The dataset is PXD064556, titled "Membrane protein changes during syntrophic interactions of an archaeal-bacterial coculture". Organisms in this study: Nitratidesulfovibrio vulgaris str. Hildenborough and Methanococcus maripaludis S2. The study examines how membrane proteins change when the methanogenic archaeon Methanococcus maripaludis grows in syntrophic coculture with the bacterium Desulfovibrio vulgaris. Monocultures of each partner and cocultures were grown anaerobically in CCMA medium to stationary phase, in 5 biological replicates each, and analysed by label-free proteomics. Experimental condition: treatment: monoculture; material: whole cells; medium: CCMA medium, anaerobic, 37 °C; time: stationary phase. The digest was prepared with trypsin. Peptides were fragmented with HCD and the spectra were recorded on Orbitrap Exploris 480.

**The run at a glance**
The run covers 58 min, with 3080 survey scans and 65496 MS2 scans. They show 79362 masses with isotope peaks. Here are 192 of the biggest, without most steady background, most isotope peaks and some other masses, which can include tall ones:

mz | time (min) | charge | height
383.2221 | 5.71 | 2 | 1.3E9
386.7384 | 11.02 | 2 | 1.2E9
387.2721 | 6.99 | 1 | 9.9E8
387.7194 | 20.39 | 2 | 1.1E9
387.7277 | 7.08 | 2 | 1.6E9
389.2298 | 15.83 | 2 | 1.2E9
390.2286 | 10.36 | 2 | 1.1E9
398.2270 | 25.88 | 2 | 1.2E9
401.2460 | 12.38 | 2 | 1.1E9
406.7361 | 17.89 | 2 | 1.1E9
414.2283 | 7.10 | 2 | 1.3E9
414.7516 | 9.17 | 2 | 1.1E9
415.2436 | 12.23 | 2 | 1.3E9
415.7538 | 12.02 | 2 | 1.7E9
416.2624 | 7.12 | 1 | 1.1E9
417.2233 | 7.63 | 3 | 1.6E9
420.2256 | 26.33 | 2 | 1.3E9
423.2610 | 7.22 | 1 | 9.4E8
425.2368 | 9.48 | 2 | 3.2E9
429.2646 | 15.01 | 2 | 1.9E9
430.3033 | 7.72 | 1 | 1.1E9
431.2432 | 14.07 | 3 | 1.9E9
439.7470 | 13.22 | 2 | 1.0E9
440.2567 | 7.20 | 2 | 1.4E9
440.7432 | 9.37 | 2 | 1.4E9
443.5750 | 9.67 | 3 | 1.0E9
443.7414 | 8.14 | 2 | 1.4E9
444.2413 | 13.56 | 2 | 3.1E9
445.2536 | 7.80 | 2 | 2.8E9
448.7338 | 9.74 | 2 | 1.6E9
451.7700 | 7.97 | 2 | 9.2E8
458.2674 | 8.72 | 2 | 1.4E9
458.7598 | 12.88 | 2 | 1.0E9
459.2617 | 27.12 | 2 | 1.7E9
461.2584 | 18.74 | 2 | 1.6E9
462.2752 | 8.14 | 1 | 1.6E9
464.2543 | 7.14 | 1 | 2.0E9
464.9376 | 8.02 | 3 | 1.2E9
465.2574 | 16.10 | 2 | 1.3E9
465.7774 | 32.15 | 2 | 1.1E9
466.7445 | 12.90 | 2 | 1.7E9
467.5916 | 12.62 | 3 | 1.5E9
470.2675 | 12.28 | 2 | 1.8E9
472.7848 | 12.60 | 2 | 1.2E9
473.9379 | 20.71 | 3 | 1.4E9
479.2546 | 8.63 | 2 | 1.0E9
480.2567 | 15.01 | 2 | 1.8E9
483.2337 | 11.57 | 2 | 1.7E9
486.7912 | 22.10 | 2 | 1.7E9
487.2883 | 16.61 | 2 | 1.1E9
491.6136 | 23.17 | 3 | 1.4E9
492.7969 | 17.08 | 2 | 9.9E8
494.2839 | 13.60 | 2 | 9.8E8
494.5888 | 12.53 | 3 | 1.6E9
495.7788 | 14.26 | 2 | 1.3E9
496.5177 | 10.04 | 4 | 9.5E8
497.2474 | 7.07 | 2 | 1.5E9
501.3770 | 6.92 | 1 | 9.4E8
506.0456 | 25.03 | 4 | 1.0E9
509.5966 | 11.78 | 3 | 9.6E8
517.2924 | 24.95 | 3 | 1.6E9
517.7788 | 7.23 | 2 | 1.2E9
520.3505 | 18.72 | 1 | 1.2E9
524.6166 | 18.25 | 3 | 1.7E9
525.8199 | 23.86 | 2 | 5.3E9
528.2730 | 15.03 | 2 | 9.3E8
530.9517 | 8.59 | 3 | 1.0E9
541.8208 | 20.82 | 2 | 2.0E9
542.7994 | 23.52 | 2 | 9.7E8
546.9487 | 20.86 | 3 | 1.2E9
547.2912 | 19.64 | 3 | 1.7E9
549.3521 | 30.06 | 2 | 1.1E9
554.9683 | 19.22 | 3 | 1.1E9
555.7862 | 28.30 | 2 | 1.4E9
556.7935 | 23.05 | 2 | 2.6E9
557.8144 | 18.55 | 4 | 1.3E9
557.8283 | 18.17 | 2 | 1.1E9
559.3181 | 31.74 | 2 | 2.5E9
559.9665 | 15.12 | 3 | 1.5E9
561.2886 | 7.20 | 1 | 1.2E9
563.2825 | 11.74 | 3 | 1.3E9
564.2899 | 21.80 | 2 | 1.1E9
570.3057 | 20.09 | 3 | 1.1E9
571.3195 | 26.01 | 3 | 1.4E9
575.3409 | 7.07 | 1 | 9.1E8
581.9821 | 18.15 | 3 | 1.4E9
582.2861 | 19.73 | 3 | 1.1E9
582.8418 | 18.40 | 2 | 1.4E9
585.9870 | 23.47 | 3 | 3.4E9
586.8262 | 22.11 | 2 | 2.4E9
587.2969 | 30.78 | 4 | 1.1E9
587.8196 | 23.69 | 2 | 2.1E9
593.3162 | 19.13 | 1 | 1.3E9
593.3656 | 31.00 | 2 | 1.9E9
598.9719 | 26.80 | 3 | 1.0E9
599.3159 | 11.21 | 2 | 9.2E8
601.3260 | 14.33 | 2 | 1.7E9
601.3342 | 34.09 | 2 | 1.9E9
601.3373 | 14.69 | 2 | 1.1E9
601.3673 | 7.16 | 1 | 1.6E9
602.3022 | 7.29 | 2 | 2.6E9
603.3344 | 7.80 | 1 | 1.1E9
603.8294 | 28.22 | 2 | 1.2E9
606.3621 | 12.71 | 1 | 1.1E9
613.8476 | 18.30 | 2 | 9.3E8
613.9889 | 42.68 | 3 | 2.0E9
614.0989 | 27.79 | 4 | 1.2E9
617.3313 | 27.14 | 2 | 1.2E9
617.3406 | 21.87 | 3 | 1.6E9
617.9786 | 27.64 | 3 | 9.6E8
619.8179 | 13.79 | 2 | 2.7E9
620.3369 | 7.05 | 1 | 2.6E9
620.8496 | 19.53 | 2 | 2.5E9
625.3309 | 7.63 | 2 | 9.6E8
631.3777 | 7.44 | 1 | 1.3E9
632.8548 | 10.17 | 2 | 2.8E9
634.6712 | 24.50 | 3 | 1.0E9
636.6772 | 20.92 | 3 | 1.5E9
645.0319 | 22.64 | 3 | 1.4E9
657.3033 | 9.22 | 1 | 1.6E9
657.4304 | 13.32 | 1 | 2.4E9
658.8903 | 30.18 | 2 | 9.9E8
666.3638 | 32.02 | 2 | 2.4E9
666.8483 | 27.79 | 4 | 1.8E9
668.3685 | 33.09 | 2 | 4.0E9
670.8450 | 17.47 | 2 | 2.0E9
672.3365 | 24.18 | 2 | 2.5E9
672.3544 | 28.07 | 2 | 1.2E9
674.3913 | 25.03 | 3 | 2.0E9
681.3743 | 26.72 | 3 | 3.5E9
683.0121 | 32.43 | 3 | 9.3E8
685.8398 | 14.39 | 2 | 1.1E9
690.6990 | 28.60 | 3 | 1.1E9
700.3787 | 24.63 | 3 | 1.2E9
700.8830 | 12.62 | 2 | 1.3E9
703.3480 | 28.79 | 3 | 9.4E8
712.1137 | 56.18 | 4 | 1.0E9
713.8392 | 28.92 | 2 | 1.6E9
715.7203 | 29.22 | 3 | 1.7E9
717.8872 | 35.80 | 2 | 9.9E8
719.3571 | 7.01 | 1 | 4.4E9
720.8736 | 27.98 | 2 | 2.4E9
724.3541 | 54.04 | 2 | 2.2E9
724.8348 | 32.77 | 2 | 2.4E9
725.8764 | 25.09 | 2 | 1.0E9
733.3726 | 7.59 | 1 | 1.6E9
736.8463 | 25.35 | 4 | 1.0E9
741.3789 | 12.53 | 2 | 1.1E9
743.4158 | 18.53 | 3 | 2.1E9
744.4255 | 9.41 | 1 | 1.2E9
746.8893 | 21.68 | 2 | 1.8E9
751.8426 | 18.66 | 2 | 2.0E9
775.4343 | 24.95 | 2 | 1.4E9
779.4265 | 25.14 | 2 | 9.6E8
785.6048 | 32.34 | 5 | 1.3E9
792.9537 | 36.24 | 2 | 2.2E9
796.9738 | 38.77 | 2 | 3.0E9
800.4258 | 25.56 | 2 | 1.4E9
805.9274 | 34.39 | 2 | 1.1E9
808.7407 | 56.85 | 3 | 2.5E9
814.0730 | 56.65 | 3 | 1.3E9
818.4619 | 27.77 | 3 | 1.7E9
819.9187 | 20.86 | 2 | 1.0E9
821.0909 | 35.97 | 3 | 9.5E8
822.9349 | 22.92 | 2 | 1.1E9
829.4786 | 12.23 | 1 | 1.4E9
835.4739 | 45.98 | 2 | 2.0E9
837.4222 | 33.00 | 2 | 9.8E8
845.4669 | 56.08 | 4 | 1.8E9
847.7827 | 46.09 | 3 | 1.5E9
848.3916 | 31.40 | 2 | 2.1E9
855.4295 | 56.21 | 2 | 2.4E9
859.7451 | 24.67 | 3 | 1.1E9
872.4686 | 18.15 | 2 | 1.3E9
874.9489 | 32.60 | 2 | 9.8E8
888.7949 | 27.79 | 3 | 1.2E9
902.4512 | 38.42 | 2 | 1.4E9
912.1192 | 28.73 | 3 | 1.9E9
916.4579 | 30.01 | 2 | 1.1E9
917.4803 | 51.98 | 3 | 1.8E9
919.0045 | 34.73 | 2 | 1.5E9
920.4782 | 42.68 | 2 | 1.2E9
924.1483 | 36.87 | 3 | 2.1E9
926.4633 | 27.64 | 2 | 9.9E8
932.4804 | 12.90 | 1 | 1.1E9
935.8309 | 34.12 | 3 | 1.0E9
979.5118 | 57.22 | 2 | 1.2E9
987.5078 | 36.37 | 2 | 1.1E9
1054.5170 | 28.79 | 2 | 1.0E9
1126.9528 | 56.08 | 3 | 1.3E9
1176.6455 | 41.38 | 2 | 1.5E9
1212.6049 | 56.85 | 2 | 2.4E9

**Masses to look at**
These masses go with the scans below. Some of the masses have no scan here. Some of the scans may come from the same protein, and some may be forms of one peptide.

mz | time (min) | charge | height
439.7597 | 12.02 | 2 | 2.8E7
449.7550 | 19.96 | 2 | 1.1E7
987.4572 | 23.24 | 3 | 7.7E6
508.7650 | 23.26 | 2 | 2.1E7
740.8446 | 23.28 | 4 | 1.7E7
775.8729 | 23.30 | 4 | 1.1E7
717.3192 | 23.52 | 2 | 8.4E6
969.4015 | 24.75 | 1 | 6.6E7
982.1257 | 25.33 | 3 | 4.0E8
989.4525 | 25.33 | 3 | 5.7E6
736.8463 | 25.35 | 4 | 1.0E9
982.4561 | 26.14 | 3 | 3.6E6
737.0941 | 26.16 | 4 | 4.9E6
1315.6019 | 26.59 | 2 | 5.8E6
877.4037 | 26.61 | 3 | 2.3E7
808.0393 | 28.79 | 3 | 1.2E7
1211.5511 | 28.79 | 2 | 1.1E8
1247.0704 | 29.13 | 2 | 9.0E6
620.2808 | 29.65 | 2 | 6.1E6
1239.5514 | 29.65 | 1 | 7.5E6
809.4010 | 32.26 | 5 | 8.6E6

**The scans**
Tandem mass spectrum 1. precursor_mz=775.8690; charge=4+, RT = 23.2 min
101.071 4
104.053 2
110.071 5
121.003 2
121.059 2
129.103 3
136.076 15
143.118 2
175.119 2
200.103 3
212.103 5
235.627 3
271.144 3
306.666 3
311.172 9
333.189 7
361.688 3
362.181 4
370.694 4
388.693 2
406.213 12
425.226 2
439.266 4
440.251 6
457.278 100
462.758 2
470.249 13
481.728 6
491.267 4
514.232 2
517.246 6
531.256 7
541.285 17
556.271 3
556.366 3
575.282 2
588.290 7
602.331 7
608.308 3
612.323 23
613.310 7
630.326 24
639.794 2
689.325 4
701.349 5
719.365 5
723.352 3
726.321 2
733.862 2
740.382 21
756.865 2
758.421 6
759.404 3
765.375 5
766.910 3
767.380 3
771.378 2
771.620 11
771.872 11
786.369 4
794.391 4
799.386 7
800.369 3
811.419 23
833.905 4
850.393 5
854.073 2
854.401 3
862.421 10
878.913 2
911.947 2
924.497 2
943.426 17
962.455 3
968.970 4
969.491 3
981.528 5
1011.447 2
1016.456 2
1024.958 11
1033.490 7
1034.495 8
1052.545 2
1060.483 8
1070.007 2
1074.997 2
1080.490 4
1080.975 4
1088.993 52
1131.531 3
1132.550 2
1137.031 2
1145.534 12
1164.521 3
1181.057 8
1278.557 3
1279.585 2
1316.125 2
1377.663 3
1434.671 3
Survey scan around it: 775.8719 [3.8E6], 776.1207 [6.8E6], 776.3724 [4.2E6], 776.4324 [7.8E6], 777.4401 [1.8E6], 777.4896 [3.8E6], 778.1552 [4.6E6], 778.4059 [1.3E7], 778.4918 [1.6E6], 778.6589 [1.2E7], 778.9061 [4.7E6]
Hits:
1. RGPNYPNYAMNVGHQGEYAGIAQAAHSAR (prob. 99%)
Source protein: Methyl-coenzyme M reductase subunit alpha (mcrA, Q6LWZ5)
Peak annotations:
mz,ion
101.071,imm. Q
104.053,imm. M
110.071,imm. H
136.076,imm. Y
175.119,y1
200.103,int AQ
212.103,int PN
235.627,y4^2
271.144,y5^2
306.666,y6^2
333.189,y3
361.688,y7-H2O^2
362.181,y7-NH3^2
370.694,y7^2
406.213,y8^2
425.226,b4
462.758,y9^2
470.249,y4
481.728,b8^2
491.267,y10^2
517.246,b9^2
541.285,y5
556.271,y16^3
575.282,y17^3
588.290,b5
608.308,y12^2
612.323,y6
639.794,b11^2
689.325,b12^2
701.349,y14^2
723.352,y7-NH3
726.321,b20^3
740.382,y7
756.865,y15-NH3^2
765.375,y15^2
771.378,precursor-H2O^4
771.620,precursor-NH3^4
771.872,precursor-NH3^4 M+1
786.369,b14^2
794.391,y8-NH3
799.386,b7
811.419,y8
833.905,y16^2
850.393,b15^2
854.073,b24^3
854.401,b24^3 M+1
862.421,y17^2
878.913,b16^2
911.947,y18^2
924.497,y9
943.426,b17^2
962.455,b8
968.970,y19^2
981.528,y10
1016.456,b9-NH3
1024.958,b18^2
1033.490,b9
1034.495,y20^2
1052.545,y11
1060.483,b19^2
1070.007,y21^2
1080.490,b20-NH3^2
1088.993,b20^2
1137.031,b21-NH3^2
1145.534,b21^2
1164.521,b10
1181.057,b22^2
1278.557,b11
1316.125,b25^2
1377.663,b12
1434.671,b13

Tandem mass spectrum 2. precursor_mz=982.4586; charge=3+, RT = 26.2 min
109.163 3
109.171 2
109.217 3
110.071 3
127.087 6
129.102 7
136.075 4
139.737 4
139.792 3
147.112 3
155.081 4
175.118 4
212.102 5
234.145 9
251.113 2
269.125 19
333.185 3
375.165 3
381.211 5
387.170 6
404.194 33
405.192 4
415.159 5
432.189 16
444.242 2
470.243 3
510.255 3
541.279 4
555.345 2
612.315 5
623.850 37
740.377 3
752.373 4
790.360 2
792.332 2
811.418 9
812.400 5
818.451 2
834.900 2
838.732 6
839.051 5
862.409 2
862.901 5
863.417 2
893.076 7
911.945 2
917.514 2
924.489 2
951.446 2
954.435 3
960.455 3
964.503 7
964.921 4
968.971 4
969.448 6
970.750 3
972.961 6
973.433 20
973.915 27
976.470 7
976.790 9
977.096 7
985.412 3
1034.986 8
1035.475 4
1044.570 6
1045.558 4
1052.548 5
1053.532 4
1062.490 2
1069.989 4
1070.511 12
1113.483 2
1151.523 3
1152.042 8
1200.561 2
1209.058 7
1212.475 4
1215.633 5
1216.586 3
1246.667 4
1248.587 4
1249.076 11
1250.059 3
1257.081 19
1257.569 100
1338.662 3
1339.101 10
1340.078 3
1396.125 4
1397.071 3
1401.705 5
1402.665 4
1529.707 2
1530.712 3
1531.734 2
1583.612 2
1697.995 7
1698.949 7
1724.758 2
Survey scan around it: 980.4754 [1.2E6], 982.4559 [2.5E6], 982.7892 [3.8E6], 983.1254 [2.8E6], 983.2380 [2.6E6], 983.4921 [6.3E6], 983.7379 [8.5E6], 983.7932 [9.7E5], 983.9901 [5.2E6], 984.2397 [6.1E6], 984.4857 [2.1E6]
Against scan 1, this peptide measures about 155.09 Da lighter. The peaks in common include scan 1's y5, y6, y7, y8, y9, y11, y17^2 and y18^2.
Hits:
1. GPNYPNYAMN[+0.9840]VGHQGEYAGIAQAAHSAR (prob. 55%)
2. GPNYPNYAMNVGHQ[+0.9840]GEYAGIAQAAHSAR (prob. 25%)
The fragments leave the site open.
Source protein: Methyl-coenzyme M reductase subunit alpha (mcrA, Q6LWZ5), if the peptide is right
Peak annotations (best match):
mz,ion
110.071,imm. H
127.087,a2
136.075,imm. Y
155.081,b2
175.118,y1
212.102,int PN
251.113,b3-H2O
269.125,b3
333.185,y3
375.165,int PNY
415.159,b4-NH3
432.189,b4
470.243,y4
541.279,y5
612.315,y6
740.377,y7
792.332,b15-H2O^2
811.418,y8
862.409,y17^2
893.076,y25^3
911.945,y18^2
924.489,y9
960.455,y19-H2O^2
964.503,y10-NH3
969.448,y19^2
973.915,b18-H2O^2
976.790,precursor-NH3^3
1034.986,y20^2
1052.548,y11
1070.511,y21^2
1152.042,y22^2
1200.561,y23-NH3^2
1209.058,y23^2
1215.633,y12
1248.587,y24-H2O^2
1249.076,y24-NH3^2
1257.569,y24^2
1339.101,y25^2
1396.125,y26^2
1401.705,y14
1529.707,y15
1530.712,y15 M+1

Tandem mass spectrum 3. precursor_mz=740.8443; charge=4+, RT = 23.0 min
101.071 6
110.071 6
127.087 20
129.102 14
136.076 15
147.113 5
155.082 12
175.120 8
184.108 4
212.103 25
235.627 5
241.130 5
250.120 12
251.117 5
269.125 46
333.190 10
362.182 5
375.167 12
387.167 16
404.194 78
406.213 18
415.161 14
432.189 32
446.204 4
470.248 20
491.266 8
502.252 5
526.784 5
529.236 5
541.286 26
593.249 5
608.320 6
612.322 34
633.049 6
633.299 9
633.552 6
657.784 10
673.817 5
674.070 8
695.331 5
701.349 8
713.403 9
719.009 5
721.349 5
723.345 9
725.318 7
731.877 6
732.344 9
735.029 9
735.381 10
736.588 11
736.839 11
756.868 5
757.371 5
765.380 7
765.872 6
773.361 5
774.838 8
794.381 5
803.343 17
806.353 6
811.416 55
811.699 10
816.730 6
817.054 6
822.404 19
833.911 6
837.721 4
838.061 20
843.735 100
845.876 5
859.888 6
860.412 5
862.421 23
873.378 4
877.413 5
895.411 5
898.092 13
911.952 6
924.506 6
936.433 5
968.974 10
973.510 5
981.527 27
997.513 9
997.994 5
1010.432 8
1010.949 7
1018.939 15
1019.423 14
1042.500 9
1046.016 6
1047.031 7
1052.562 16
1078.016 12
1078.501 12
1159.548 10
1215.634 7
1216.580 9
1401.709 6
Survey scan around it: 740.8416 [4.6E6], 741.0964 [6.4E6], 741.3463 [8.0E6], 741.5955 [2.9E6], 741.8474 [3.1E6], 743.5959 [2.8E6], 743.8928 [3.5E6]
Compared with scan 1, the neutral mass is about 140.10 Da lighter. Recurring here: that scan's y11, y12^2, y14^2, y15^2, y16^2, y17^2, y18^2 and y19^2. Shifted by that mass, divided by the ion's charge: scan 1's b17^2 to 873.378 (b16^2 here), b20^2 to 1018.939 (b19^2 here).
Hits:
1. GPNYPNYAM[+15.9949]NVGHQGEYAGIAQAAHSAR (prob. 99%)
Source protein: Methyl-coenzyme M reductase subunit alpha (mcrA, Q6LWZ5)
Peak annotations:
mz,ion
101.071,imm. Q
110.071,imm. H
127.087,a2
136.076,imm. Y
155.082,b2
175.120,y1
184.108,int PN-CO
212.103,int PN
235.627,y4^2
241.130,a3
251.117,b3-H2O
269.125,b3
333.190,y3
362.182,y7-NH3^2
375.167,int PNY
404.194,a4
406.213,y8^2
415.161,b4-NH3
432.189,b4
446.204,int PNYA
470.248,y4
491.266,y10^2
526.784,y11^2
529.236,b5
541.286,y5
608.320,y12^2
612.322,y6
673.817,y25^4
674.070,y25^4 M+1
695.331,y20^3
701.349,y14^2
719.009,y21^3
723.345,y7-NH3
736.588,precursor-NH3^4
736.839,precursor-NH3^4 M+1
756.868,y15-NH3^2
757.371,y15-NH3^2 M+1
765.380,y15^2
773.361,y22^3
794.381,y8-NH3
806.353,b7
811.416,y8
833.911,y16^2
843.735,y24^3
862.421,y17^2
873.378,b16^2
898.092,y25^3
911.952,y18^2
924.506,y9
968.974,y19^2
981.527,y10
1010.432,b19-NH3^2
1018.939,b19^2
1042.500,y20^2
1046.016,y21-CH4SO^2
1052.562,y11
1078.016,y21^2
1159.548,y22^2
1215.634,y12
1216.580,y23^2
1401.709,y14

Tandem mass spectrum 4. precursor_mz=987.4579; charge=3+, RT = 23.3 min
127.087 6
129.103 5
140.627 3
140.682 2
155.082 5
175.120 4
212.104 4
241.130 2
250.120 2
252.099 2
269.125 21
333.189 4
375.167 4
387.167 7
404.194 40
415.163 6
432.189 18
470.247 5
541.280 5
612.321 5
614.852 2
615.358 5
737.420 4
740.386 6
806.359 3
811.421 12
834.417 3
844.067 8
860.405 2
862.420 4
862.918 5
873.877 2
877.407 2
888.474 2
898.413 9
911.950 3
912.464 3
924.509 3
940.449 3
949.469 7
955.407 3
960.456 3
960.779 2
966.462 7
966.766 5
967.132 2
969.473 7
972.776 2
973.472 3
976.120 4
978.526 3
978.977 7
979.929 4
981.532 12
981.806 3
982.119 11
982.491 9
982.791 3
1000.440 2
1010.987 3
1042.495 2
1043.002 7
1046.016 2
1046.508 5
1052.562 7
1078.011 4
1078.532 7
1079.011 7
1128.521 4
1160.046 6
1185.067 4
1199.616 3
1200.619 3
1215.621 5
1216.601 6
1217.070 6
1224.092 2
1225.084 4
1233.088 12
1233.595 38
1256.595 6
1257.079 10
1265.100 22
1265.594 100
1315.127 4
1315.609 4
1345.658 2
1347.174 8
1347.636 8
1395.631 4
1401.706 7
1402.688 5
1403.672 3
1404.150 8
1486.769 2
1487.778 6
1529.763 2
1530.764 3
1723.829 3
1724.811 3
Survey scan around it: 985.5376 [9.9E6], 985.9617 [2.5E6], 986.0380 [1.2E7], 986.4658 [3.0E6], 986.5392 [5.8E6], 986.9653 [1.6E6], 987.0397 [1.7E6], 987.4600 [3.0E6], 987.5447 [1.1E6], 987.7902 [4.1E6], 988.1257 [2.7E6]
The same neutral mass as scan 3, in a different charge state and at about the same time. Shared peaks include scan 3's y10, y11, y12, y14, y17^2, y18^2, y20^2 and y21^2.
Hits:
1. GPNYPNYAM[+15.9949]NVGHQGEYAGIAQAAHSAR (prob. 99%)
Source protein: Methyl-coenzyme M reductase subunit alpha (mcrA, Q6LWZ5)
Peak annotations:
mz,ion
127.087,a2
155.082,b2
175.120,y1
241.130,a3
252.099,b3-NH3
269.125,b3
333.189,y3
375.167,int PNY
404.194,a4
415.163,b4-NH3
432.189,b4
470.247,y4
541.280,y5
612.321,y6
740.386,y7
806.359,b7
811.421,y8
862.420,y17^2
862.918,y17^2 M+1
911.950,y18^2
924.509,y9
960.456,y19-NH3^2
981.532,y10
1042.495,y20^2
1046.016,y21-CH4SO^2
1052.562,y11
1078.011,y21^2
1215.621,y12
1233.088,y24-CH4SO^2
1256.595,y24-NH3^2
1265.100,y24^2
1401.706,y14
1529.763,y15
1530.764,y15 M+1
1723.829,y17

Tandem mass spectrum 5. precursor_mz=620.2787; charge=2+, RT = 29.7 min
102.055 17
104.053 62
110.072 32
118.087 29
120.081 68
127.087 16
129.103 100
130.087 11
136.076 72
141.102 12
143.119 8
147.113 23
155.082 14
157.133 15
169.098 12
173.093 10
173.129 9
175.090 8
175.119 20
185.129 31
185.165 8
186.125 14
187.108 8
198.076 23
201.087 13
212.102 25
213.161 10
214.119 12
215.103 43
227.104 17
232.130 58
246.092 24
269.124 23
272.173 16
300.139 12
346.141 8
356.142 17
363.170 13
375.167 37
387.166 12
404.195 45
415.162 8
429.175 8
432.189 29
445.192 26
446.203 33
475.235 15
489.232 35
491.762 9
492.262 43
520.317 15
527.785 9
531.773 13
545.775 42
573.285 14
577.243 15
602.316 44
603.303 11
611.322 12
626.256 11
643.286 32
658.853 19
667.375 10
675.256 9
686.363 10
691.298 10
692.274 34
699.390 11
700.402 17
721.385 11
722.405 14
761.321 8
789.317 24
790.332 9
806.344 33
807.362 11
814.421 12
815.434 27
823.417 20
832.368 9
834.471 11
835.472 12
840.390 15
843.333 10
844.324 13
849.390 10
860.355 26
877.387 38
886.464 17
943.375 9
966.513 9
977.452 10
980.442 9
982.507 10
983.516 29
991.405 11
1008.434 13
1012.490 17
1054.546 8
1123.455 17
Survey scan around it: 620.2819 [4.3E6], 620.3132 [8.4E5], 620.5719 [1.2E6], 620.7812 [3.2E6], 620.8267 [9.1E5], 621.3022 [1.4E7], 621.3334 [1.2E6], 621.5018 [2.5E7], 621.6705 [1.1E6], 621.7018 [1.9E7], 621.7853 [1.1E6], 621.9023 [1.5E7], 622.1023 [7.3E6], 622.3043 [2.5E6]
Against scan 3, the neutral mass is about 1720.81 Da lighter. The peaks in common include that scan's b2, b3, b4 and b7.
Hits:
1. GPNYPNYAMNV (prob. 99%)
Source protein: Methyl-coenzyme M reductase subunit alpha (mcrA, Q6LWZ5)
Peak annotations:
mz,ion
104.053,imm. M
118.087,y1
127.087,a2
136.076,imm. Y
155.082,b2
214.119,y2-H2O
215.103,y2-NH3
232.130,y2
269.124,b3
346.141,y3-NH3
363.170,y3
375.167,int PNY
404.195,a4
415.162,b4-NH3
432.189,b4
446.203,int PNYA
577.243,int PNYAM
626.256,b6-NH3
643.286,b6
789.317,b7-NH3
806.344,b7
849.390,a8
860.355,b8-NH3
877.387,b8
991.405,b9-NH3
1008.434,b9

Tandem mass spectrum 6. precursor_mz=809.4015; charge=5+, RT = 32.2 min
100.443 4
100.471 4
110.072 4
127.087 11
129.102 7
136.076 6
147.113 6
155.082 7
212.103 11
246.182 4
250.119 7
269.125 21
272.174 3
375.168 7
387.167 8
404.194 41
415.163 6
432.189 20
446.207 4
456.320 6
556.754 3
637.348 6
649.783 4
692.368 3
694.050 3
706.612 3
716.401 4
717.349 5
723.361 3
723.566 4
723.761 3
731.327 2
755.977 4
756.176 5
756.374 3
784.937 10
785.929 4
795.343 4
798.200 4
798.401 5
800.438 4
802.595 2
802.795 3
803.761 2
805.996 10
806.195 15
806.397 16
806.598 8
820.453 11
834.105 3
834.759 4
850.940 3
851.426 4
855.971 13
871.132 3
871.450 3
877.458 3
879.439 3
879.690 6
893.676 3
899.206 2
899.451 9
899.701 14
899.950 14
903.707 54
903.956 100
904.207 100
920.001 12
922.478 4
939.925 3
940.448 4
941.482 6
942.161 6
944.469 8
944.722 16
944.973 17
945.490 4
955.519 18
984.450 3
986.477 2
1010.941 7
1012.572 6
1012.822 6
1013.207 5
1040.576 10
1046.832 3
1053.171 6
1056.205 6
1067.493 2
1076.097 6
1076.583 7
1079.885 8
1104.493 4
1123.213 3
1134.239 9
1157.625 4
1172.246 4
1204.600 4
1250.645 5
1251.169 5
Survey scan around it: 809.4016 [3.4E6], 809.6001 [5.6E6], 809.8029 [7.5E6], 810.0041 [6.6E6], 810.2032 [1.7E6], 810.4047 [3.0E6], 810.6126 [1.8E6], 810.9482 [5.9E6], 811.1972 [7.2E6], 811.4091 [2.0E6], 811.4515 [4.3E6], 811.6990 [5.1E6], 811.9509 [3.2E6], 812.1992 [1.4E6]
Compared with scan 5, this peptide measures about 2803.43 Da heavier. The peaks in common include that scan's b2, b3 and b4.
Hits:
1. GPNYPNYAMNVGHQGEYAGIAQAAHSARGDAFALSPLVK (prob. 99%)
Source protein: Methyl-coenzyme M reductase subunit alpha (mcrA, Q6LWZ5)
Peak annotations:
mz,ion
110.072,imm. H
127.087,a2
129.102,y1-H2O
136.076,imm. Y
147.113,y1
155.082,b2
246.182,y2
269.125,b3
375.168,int PNY
404.194,a4
415.163,b4-NH3
432.189,b4
446.207,int PNYA
456.320,y4
637.348,y19^3
694.050,y21^3
716.401,y14^2
784.937,y15^2
805.996,precursor-NH3^5
806.195,precursor-NH3^5 M+1
806.397,precursor-NH3^5 M+2
806.598,precursor-NH3^5 M+3
820.453,y16^2
834.105,y25^3
855.971,y17^2
920.001,y18^2
922.478,y27^3
941.482,y28^3
955.519,y19^2
1010.941,b19^2
1040.576,y21^2
1056.205,y31^3
1067.493,b20^2
1076.097,y22^2
1079.885,y32^3
1134.239,y33^3
1157.625,y23^2
1172.246,y34^3
1204.600,y35^3
1250.645,y25^2

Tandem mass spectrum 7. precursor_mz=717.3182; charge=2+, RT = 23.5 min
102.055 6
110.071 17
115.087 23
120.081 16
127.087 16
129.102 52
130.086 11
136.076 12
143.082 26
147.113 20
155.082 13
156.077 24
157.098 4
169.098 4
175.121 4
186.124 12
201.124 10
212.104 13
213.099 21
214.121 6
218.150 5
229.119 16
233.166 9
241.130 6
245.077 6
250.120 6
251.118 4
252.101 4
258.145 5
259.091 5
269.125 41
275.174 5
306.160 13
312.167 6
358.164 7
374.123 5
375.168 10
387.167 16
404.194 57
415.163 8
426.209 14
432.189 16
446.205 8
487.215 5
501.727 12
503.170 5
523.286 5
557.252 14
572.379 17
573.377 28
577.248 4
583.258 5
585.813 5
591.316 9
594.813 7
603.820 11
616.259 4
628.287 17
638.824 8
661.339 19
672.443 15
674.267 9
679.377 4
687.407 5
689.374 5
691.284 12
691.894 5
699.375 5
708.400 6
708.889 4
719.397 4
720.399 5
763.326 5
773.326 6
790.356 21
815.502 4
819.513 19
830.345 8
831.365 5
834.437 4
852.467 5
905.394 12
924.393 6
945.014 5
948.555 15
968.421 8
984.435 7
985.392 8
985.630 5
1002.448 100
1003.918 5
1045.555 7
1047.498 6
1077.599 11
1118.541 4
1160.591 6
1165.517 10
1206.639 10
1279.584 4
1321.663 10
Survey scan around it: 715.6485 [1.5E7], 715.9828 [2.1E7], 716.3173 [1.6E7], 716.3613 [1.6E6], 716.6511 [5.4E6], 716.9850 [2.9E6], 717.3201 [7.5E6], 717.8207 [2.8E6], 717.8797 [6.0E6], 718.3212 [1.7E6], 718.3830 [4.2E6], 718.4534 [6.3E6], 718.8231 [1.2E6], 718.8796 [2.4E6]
Against scan 5, this peptide measures about 194.08 Da heavier. The peaks in common include that scan's b2, b3 and b4. Shifted by that mass: that scan's y1 to 312.167 (y3 here), y2 to 426.209 (y4 here), y3 to 557.252 (y5 here).
Hits:
1. GPNYPNYAMNVGH (prob. 99%)
Source protein: Methyl-coenzyme M reductase subunit alpha (mcrA, Q6LWZ5)
Peak annotations:
mz,ion
110.071,imm. H
127.087,a2
136.076,imm. Y
155.082,b2
156.077,y1
213.099,y2
241.130,a3
251.118,b3-H2O
252.101,b3-NH3
269.125,b3
312.167,y3
375.168,int PNY
404.194,a4
415.163,b4-NH3
426.209,y4
432.189,b4
446.205,int PNYA
501.727,y9^2
557.252,y5
577.248,int PNYAM
583.258,y10^2
628.287,y6
691.284,int PNYAMN
905.394,y8
1002.448,y9
1165.517,y10

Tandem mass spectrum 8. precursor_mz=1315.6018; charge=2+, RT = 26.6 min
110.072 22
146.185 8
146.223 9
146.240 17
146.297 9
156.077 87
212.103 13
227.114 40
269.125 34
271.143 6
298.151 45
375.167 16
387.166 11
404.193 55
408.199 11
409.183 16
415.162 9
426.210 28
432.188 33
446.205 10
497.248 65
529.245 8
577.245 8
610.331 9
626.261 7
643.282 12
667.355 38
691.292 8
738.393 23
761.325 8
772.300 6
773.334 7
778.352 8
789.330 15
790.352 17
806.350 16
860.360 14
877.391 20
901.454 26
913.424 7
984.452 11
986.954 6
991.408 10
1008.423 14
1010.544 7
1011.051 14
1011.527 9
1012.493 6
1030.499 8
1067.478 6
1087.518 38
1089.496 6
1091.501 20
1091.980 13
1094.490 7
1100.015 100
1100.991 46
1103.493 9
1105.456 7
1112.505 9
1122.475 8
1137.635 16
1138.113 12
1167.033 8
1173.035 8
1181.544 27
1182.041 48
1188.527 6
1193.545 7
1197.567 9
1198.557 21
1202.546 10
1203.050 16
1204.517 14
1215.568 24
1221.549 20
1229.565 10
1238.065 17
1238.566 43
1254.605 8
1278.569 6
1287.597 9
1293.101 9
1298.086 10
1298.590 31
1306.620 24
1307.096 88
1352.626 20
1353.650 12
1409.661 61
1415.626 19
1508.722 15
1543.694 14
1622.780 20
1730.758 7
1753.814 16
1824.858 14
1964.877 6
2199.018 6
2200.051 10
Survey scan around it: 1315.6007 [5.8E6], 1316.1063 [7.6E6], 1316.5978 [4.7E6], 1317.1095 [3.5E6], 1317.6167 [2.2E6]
Compared with scan 7, the neutral mass is about 1196.57 Da heavier. The peaks in common include scan 7's b3, b4 and y1. Shifted by that mass: scan 7's y2 to 1409.661 (y14 here), y3 to 1508.722 (y15 here), y4 to 1622.780 (y16 here), y5 to 1753.814 (y17 here), y6 to 1824.858 (y18 here).
Hits:
1. GPNYPNYAMNVGHQGEYAGIAQAAH (prob. 99%)
Source protein: Methyl-coenzyme M reductase subunit alpha (mcrA, Q6LWZ5)
Peak annotations:
mz,ion
110.072,imm. H
156.077,y1
212.103,int PN
227.114,y2
269.125,b3
271.143,int NVG
298.151,y3
375.167,int PNY
404.193,a4
408.199,y4-H2O
409.183,y4-NH3
415.162,b4-NH3
426.210,y4
432.188,b4
446.205,int PNYA
497.248,y5
529.245,b5
577.245,int PNYAM
610.331,y6
626.261,b6-NH3
643.282,b6
667.355,y7
691.292,int PNYAMN
738.393,y8
778.352,a7
789.330,b7-NH3
806.350,b7
860.360,b8-NH3
877.391,b8
901.454,y9
991.408,b9-NH3
1008.423,b9
1012.493,y10-H2O
1030.499,y10
1067.478,b20^2
1087.518,y11
1091.501,y21-NH3^2
1094.490,b21-NH3^2
1100.015,y21^2
1105.456,b10-NH3
1122.475,b10
1167.033,b22^2
1173.035,y22-NH3^2
1181.544,y22^2
1182.041,y22^2 M+1
1193.545,b23-H2O^2
1197.567,y12-H2O
1198.557,y12-NH3
1202.546,b23^2
1203.050,b23^2 M+1
1204.517,b11-NH3
1215.568,y12
1221.549,b11
1229.565,b24-NH3^2
1238.065,b24^2
1238.566,y23^2
1278.569,b12
1307.096,precursor-NH3^2
1352.626,y13
1409.661,y14
1415.626,b13
1508.722,y15
1543.694,b14
1622.780,y16
1753.814,y17
1824.858,y18
2199.018,y21

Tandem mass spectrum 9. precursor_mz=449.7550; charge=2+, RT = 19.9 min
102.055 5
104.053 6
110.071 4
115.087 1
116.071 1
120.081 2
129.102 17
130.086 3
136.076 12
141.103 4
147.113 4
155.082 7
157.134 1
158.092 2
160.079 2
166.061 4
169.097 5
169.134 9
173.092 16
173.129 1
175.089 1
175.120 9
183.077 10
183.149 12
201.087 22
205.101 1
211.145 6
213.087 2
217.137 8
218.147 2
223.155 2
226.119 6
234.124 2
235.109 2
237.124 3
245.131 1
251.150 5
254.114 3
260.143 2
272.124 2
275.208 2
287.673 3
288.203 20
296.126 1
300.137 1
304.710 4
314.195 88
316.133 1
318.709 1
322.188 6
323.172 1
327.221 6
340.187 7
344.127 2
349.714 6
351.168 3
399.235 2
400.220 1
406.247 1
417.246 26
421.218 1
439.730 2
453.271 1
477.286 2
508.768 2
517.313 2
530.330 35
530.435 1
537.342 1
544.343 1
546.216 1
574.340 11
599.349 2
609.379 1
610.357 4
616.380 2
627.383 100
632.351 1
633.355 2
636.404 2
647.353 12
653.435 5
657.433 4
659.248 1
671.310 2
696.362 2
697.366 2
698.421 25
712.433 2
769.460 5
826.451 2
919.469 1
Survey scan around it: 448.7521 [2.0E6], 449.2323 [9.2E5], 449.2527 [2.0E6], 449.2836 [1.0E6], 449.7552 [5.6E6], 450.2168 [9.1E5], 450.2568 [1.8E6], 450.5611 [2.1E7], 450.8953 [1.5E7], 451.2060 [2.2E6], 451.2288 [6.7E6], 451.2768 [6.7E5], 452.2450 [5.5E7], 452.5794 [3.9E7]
Hits:
1. EAAPLELR (prob. 99%)
Source protein: Methyl-coenzyme M reductase subunit alpha (mcrA, Q6LWZ5)
Peak annotations:
mz,ion
102.055,a1
141.103,int AP-CO
158.092,y1-NH3
169.097,int AP
173.092,a2
175.120,y1
183.077,b2-H2O
183.149,int PL-CO
201.087,b2
211.145,int PL
254.114,b3-H2O
272.124,b3
288.203,y2
314.195,y5^2
340.187,int PLE
349.714,y6^2
351.168,b4-H2O
399.235,y3-H2O
400.220,y3-NH3
417.246,y3
453.271,int PLEL
530.330,y4
609.379,y5-H2O
610.357,y5-NH3
627.383,y5
698.421,y6
769.460,y7

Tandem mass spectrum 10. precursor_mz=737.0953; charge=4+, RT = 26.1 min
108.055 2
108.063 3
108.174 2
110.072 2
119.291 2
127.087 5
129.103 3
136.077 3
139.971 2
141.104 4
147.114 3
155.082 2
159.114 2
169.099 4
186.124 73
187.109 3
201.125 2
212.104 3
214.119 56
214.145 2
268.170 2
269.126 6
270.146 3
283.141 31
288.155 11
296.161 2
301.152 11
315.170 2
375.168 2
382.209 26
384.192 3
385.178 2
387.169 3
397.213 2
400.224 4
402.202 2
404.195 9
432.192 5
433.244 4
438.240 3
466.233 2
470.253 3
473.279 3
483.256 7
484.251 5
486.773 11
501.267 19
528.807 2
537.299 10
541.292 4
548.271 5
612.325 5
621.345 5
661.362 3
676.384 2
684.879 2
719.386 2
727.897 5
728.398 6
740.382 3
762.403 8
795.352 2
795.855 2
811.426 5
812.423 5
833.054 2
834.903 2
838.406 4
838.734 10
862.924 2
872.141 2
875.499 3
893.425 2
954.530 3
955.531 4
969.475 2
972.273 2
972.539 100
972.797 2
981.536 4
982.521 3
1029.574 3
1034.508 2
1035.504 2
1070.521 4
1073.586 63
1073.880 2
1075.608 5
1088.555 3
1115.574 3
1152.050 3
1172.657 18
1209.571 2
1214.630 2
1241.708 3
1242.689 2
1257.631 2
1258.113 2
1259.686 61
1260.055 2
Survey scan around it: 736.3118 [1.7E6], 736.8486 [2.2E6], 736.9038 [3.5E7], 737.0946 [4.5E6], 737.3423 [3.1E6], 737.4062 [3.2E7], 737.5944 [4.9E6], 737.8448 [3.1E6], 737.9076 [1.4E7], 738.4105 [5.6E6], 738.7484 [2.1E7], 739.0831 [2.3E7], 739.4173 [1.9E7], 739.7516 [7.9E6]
Relative to scan 3, this peptide measures about 15.00 Da lighter. Recurring here: that scan's b2, b3, b4, y4, y5, y6, y8 and y10. Shifted by that mass, divided by the ion's charge: scan 3's y21^2 to 1070.521, y22^2 to 1152.050, y24^3 to 838.734.
Hits:
1. GPNYPNYAMNVGHQ[+0.9840]GEYAGIAQAAHSAR (prob. 55%)
2. GPNYPNYAMN[+0.9840]VGHQGEYAGIAQAAHSAR (prob. 25%)
The fragments leave the site open.
Source protein: Methyl-coenzyme M reductase subunit alpha (mcrA, Q6LWZ5), if the peptide is right
Peak annotations (best match):
mz,ion
110.072,imm. H
127.087,a2
136.077,imm. Y
155.082,b2
269.126,b3
397.213,y8-H2O^2
404.195,a4
432.192,b4
470.253,y4
541.292,y5
612.325,y6
740.382,y7
811.426,y8
812.423,y8 M+1
838.734,y24^3
862.924,y17^2
969.475,y19^2
981.536,y10
1070.521,y21^2
1152.050,y22^2

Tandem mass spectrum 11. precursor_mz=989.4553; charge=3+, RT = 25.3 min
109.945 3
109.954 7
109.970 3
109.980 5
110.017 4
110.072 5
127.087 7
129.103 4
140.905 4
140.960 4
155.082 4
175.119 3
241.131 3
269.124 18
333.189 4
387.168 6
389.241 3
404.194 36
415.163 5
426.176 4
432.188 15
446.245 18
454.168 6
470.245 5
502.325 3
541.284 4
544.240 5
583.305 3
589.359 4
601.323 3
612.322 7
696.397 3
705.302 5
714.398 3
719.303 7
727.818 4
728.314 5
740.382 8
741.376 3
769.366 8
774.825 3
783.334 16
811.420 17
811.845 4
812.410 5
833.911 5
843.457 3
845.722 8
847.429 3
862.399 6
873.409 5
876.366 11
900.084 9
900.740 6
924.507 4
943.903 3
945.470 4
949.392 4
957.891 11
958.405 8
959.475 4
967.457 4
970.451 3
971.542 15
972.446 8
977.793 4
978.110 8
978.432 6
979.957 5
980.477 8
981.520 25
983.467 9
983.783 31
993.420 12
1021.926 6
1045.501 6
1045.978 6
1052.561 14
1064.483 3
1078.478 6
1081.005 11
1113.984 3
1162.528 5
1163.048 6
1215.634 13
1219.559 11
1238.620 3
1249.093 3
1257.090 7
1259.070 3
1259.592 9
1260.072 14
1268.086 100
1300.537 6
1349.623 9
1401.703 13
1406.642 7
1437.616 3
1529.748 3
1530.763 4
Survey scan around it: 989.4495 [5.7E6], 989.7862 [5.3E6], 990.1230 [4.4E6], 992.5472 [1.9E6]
Hits: none found

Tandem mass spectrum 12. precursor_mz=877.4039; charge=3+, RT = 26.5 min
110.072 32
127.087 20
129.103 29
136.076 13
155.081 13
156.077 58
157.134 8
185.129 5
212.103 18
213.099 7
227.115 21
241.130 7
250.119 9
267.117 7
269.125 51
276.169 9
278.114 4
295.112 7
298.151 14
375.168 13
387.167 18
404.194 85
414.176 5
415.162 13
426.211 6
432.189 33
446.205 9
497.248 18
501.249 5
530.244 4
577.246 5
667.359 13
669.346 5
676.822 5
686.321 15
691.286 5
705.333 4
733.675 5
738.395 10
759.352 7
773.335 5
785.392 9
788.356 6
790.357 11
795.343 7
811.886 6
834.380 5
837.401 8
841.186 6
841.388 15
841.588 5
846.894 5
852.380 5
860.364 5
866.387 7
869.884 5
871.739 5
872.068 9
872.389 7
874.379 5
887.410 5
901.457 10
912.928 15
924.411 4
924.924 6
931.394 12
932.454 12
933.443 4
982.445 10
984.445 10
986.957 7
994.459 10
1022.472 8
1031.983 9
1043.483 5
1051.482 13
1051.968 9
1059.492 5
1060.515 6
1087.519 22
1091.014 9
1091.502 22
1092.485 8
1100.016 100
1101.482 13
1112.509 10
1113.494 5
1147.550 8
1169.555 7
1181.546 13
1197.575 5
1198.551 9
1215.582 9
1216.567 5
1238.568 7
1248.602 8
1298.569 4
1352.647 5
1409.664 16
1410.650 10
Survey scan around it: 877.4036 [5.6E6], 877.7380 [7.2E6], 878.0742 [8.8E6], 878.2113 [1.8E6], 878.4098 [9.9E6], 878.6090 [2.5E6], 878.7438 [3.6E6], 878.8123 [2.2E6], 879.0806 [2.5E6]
The same neutral mass as scan 8, at another charge and at about the same time. Recurring here: that scan's y9, y11, y12, y13, y14, y21^2, y22^2 and y23^2.
Hits:
1. GPNYPNYAMNVGHQGEYAGIAQAAH (prob. 99%)
Source protein: Methyl-coenzyme M reductase subunit alpha (mcrA, Q6LWZ5)
Peak annotations:
mz,ion
110.072,imm. H
127.087,a2
136.076,imm. Y
155.081,b2
156.077,y1
157.134,int IA-CO
185.129,int IA
212.103,int PN
227.115,y2
241.130,a3
250.119,int NY-CO
269.125,b3
278.114,int NY
298.151,y3
375.168,int PNY
404.194,a4
414.176,b4-H2O
415.162,b4-NH3
426.211,y4
432.189,b4
446.205,int PNYA
497.248,y5
577.246,int PNYAM
667.359,y7
676.822,y13^2
691.286,int PNYAMN
705.333,y14^2
738.395,y8
811.886,y16^2
860.364,b8-NH3
901.457,y9
912.928,y18^2
994.459,y19^2
1051.482,y20^2
1087.519,y11
1091.014,y21-H2O^2
1091.502,y21-NH3^2
1100.016,y21^2
1181.546,y22^2
1197.575,y12-H2O
1198.551,y12-NH3
1215.582,y12
1238.568,y23^2
1352.647,y13
1409.664,y14

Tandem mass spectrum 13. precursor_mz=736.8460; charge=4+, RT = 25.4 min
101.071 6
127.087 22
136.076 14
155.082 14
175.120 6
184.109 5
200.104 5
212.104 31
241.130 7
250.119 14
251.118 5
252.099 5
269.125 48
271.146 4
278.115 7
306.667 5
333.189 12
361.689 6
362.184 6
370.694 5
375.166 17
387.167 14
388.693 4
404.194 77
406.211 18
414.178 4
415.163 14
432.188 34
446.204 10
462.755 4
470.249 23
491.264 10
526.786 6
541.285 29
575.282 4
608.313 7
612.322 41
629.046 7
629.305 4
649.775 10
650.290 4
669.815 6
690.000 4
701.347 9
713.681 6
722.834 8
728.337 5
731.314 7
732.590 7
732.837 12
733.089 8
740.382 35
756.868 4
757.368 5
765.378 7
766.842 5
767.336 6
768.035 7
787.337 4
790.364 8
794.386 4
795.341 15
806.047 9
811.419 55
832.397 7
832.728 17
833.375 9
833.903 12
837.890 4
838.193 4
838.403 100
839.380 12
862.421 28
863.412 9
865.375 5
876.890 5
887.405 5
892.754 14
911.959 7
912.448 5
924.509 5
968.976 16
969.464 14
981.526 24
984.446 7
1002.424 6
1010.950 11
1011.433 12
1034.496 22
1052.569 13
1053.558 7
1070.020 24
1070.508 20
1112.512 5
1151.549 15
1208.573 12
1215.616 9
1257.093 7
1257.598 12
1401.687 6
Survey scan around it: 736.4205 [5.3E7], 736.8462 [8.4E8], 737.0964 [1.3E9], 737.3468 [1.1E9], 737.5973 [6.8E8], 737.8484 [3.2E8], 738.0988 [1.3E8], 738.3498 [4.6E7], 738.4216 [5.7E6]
Relative to scan 3, this peptide measures about 15.99 Da lighter. Shared peaks include that scan's y12^2, y14, y14^2, y15^2, y16^2, y17^2, y18^2 and y19^2. Shifted by that mass, divided by the ion's charge: that scan's b16^2 to 865.375, y20^2 to 1034.496, y20^3 to 690.000, y21^2 to 1070.020, y21^3 to 713.681.
Hits:
1. GPNYPNYAMNVGHQGEYAGIAQAAHSAR (prob. 99%)
Source protein: Methyl-coenzyme M reductase subunit alpha (mcrA, Q6LWZ5)
Peak annotations:
mz,ion
101.071,imm. Q
127.087,a2
136.076,imm. Y
155.082,b2
175.120,y1
184.109,int PN-CO
200.104,int AQ
212.104,int PN
241.130,a3
250.119,int NY-CO
251.118,b3-H2O
252.099,b3-NH3
269.125,b3
271.146,y5^2
278.115,int NY
306.667,y6^2
333.189,y3
361.689,y7-H2O^2
362.184,y7-NH3^2
370.694,y7^2
375.166,int PNY
404.194,a4
406.211,y8^2
414.178,b4-H2O
415.163,b4-NH3
432.188,b4
446.204,int PNYA
462.755,y9^2
470.249,y4
491.264,y10^2
526.786,y11^2
541.285,y5
575.282,y17^3
608.313,y12^2
612.322,y6
669.815,y25^4
690.000,y20^3
701.347,y14^2
713.681,y21^3
732.590,precursor-NH3^4
732.837,precursor-NH3^4 M+1
733.089,precursor-NH3^4 M+2
740.382,y7
756.868,y15-NH3^2
757.368,y15-NH3^2 M+1
765.378,y15^2
768.035,y22^3
794.386,y8-NH3
806.047,y23^3
811.419,y8
833.903,y16^2
838.403,y24^3
862.421,y17^2
865.375,b16^2
892.754,y25^3
911.959,y18^2
924.509,y9
968.976,y19^2
981.526,y10
1002.424,b19-NH3^2
1034.496,y20^2
1052.569,y11
1070.020,y21^2
1151.549,y22^2
1208.573,y23^2
1215.616,y12
1257.093,y24^2
1257.598,y24^2 M+1
1401.687,y14

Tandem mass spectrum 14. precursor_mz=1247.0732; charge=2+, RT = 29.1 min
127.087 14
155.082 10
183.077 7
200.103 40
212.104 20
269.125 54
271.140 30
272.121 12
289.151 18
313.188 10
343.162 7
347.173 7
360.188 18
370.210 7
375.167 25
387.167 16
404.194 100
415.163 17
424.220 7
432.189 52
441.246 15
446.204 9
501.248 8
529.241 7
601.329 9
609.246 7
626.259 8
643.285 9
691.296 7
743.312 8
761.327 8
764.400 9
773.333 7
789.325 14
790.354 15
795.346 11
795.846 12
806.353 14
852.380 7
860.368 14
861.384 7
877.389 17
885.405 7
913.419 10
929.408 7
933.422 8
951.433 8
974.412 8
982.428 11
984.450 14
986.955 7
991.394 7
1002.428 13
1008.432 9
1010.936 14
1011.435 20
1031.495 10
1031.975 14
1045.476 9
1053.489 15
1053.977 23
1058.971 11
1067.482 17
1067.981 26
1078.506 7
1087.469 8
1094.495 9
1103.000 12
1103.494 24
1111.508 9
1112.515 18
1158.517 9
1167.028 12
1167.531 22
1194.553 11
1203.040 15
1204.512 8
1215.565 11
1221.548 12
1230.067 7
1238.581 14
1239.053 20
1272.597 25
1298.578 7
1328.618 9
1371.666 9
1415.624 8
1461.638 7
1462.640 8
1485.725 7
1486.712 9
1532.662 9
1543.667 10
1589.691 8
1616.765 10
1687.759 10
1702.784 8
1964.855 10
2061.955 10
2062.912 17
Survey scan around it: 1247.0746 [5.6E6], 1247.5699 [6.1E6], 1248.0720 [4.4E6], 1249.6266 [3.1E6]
Relative to scan 8, this peptide measures about 137.06 Da lighter. Shared peaks include scan 8's b7, b8, b9, b11, b13, b14, b20^2 and b22^2. Moved by the same mass: scan 8's y4 to 289.151 (y3 here), y5 to 360.188 (y4 here), y8 to 601.329 (y7 here), y9 to 764.400 (y8 here), y12 to 1078.506 (y11 here).
Hits:
1. GPNYPNYAMNVGHQGEYAGIAQAA (prob. 99%)
Source protein: Methyl-coenzyme M reductase subunit alpha (mcrA, Q6LWZ5)
Peak annotations:
mz,ion
127.087,a2
155.082,b2
200.103,int AQ
212.104,int PN
269.125,b3
271.140,y3-H2O
272.121,y3-NH3
289.151,y3
313.188,int IAQ
343.162,y4-NH3
360.188,y4
370.210,int GIAQ
375.167,int PNY
404.194,a4
415.163,b4-NH3
432.189,b4
446.204,int PNYA
501.248,a5
529.241,b5
601.329,y7
626.259,b6-NH3
643.285,b6
764.400,y8
789.325,b7-NH3
806.353,b7
860.368,b8-NH3
877.389,b8
933.422,y10-NH3
982.428,b18^2
991.394,b9-NH3
1002.428,b19-NH3^2
1008.432,b9
1010.936,b19^2
1011.435,b19^2 M+1
1031.495,y20^2
1058.971,b20-NH3^2
1067.482,b20^2
1067.981,b20^2 M+1
1078.506,y11
1094.495,b21-NH3^2
1103.000,b21^2
1103.494,b21^2 M+1
1158.517,b22-NH3^2
1167.028,b22^2
1167.531,b22^2 M+1
1204.512,b11-NH3
1215.565,y12
1221.548,b11
1272.597,y13
1371.666,y14
1415.624,b13
1485.725,y15
1543.667,b14
1616.765,y16
2061.955,y20

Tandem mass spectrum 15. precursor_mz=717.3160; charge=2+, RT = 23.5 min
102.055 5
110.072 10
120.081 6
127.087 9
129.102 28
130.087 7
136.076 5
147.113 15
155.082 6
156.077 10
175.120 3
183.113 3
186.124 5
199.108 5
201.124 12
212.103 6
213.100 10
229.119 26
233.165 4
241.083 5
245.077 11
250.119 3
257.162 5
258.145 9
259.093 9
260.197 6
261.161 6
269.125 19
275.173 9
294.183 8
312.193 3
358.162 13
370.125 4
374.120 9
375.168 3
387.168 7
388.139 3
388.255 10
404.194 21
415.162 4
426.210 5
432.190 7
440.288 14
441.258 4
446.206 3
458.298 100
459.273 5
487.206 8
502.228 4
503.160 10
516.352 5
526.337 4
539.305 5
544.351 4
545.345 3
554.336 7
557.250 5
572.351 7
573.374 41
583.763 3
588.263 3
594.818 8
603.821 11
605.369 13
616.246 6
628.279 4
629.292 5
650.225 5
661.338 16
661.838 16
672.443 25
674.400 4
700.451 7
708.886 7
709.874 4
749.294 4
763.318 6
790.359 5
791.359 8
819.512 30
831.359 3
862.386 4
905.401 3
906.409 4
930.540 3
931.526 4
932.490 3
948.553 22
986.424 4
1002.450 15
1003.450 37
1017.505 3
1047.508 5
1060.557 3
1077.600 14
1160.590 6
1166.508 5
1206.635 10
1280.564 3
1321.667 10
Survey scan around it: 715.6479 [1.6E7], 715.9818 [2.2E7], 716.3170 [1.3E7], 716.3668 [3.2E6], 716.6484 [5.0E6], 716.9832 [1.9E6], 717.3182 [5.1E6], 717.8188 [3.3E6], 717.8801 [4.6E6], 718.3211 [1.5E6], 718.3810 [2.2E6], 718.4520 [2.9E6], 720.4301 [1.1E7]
The same precursor as scan 7 and at about the same time. Shared peaks include that scan's b4, y1, y2, y4, y5, y6, y8 and y9.
Hits:
1. GPNYPNYAMNVGH (prob. 90%)
Source protein: Methyl-coenzyme M reductase subunit alpha (mcrA, Q6LWZ5)
Peak annotations:
mz,ion
110.072,imm. H
127.087,a2
136.076,imm. Y
155.082,b2
156.077,y1
213.100,y2
269.125,b3
404.194,a4
415.162,b4-NH3
426.210,y4
432.190,b4
557.250,y5
628.279,y6
791.359,y7
905.401,y8
906.409,y8 M+1
1002.450,y9

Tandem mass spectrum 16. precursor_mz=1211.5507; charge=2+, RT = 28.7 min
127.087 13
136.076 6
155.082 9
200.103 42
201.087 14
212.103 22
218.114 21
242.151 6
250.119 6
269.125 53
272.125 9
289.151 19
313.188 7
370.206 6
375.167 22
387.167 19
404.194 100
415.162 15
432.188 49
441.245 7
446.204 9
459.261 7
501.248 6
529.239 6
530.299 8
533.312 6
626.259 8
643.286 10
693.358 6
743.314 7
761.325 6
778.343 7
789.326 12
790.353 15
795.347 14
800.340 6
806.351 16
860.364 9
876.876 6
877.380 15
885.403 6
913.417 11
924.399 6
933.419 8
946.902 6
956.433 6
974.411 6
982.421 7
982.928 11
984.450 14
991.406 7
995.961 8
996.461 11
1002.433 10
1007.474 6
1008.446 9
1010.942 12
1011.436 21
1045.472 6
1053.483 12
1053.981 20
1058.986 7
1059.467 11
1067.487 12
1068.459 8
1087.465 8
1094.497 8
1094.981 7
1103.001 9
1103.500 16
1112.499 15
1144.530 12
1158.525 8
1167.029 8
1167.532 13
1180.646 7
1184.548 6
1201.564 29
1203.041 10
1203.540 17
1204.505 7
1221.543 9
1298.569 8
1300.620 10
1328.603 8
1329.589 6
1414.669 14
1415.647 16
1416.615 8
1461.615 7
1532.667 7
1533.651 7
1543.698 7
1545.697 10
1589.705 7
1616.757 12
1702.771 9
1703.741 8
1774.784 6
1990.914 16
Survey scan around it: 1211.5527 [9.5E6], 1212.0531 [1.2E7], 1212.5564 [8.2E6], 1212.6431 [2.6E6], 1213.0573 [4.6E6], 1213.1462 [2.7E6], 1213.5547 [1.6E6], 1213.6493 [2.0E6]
Compared with scan 14, this peptide measures about 71.05 Da lighter. Recurring here: scan 14's b8, b11, b14, b18^2, b19^2, b20^2, b21^2 and b22^2. Shifted by that mass: that scan's y4 to 289.151 (y3 here), y8 to 693.358 (y7 here), y11 to 1007.474 (y10 here), y12 to 1144.530 (y11 here), y13 to 1201.564 (y12 here).
Hits:
1. GPNYPNYAMNVGHQGEYAGIAQA (prob. 99%)
Source protein: Methyl-coenzyme M reductase subunit alpha (mcrA, Q6LWZ5)
Peak annotations:
mz,ion
127.087,a2
136.076,imm. Y
155.082,b2
200.103,y2-H2O
201.087,y2-NH3
212.103,int PN
218.114,y2
242.151,int AGI
269.125,b3
272.125,y3-NH3
289.151,y3
313.188,int IAQ
375.167,int PNY
404.194,a4
415.162,b4-NH3
432.188,b4
446.204,int PNYA
459.261,y5
501.248,a5
529.239,b5
530.299,y6
626.259,b6-NH3
643.286,b6
693.358,y7
789.326,b7-NH3
806.351,b7
860.364,b8-NH3
877.380,b8
946.902,b17^2
982.421,b18^2
982.928,b18^2 M+1
991.406,b9-NH3
995.961,y19^2
996.461,y19^2 M+1
1002.433,b19-NH3^2
1007.474,y10
1010.942,b19^2
1011.436,b19^2 M+1
1067.487,b20^2
1094.497,b21-NH3^2
1103.001,b21^2
1103.500,b21^2 M+1
1144.530,y11
1158.525,b22-NH3^2
1167.029,b22^2
1167.532,b22^2 M+1
1184.548,y12-NH3
1201.564,y12
1203.041,precursor-NH3^2
1203.540,b11-H2O
1204.505,b11-NH3
1221.543,b11
1300.620,y13
1414.669,y14
1543.698,b14
1545.697,y15
1616.757,y16
1990.914,y19

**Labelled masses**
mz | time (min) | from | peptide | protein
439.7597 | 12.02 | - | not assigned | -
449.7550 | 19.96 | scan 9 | EAAPLELR | mcrA
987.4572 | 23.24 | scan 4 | GPNYPNYAM[+15.9949]NVGHQGEYAGIAQAAHSAR | mcrA
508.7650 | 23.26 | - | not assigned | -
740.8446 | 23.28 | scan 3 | GPNYPNYAM[+15.9949]NVGHQGEYAGIAQAAHSAR | mcrA
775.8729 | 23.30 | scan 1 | RGPNYPNYAMNVGHQGEYAGIAQAAHSAR | mcrA
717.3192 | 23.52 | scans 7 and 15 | GPNYPNYAMNVGH | mcrA
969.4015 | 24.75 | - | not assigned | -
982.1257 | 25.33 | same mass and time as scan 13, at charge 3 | GPNYPNYAMNVGHQGEYAGIAQAAHSAR | mcrA
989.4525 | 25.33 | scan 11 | not assigned | -
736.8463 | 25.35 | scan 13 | GPNYPNYAMNVGHQGEYAGIAQAAHSAR | mcrA
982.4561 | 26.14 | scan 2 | GPNYPNYAMN[+0.9840]VGHQGEYAGIAQAAHSAR (uncertain) | mcrA, if the peptide is right
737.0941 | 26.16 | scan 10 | GPNYPNYAMNVGHQ[+0.9840]GEYAGIAQAAHSAR (uncertain) | mcrA, if the peptide is right
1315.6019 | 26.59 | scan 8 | GPNYPNYAMNVGHQGEYAGIAQAAH | mcrA
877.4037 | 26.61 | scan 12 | GPNYPNYAMNVGHQGEYAGIAQAAH | mcrA
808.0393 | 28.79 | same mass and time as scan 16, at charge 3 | GPNYPNYAMNVGHQGEYAGIAQA | mcrA
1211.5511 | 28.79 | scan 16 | GPNYPNYAMNVGHQGEYAGIAQA | mcrA
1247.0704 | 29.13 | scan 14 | GPNYPNYAMNVGHQGEYAGIAQAA | mcrA
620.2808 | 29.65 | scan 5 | GPNYPNYAMNV | mcrA
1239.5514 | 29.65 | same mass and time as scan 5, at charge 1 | GPNYPNYAMNV | mcrA
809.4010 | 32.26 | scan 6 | GPNYPNYAMNVGHQGEYAGIAQAAHSARGDAFALSPLVK | mcrA

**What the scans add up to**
- Scans 1, 3, 4, 5, 6, 7, 8, 9, 12, 13, 14, 15 and 16: 9 peptides of Methyl-coenzyme M reductase subunit alpha (mcrA, Q6LWZ5). These scans cover residues 467-513 of its 553 residues. Scans 2 and 10 may belong here too.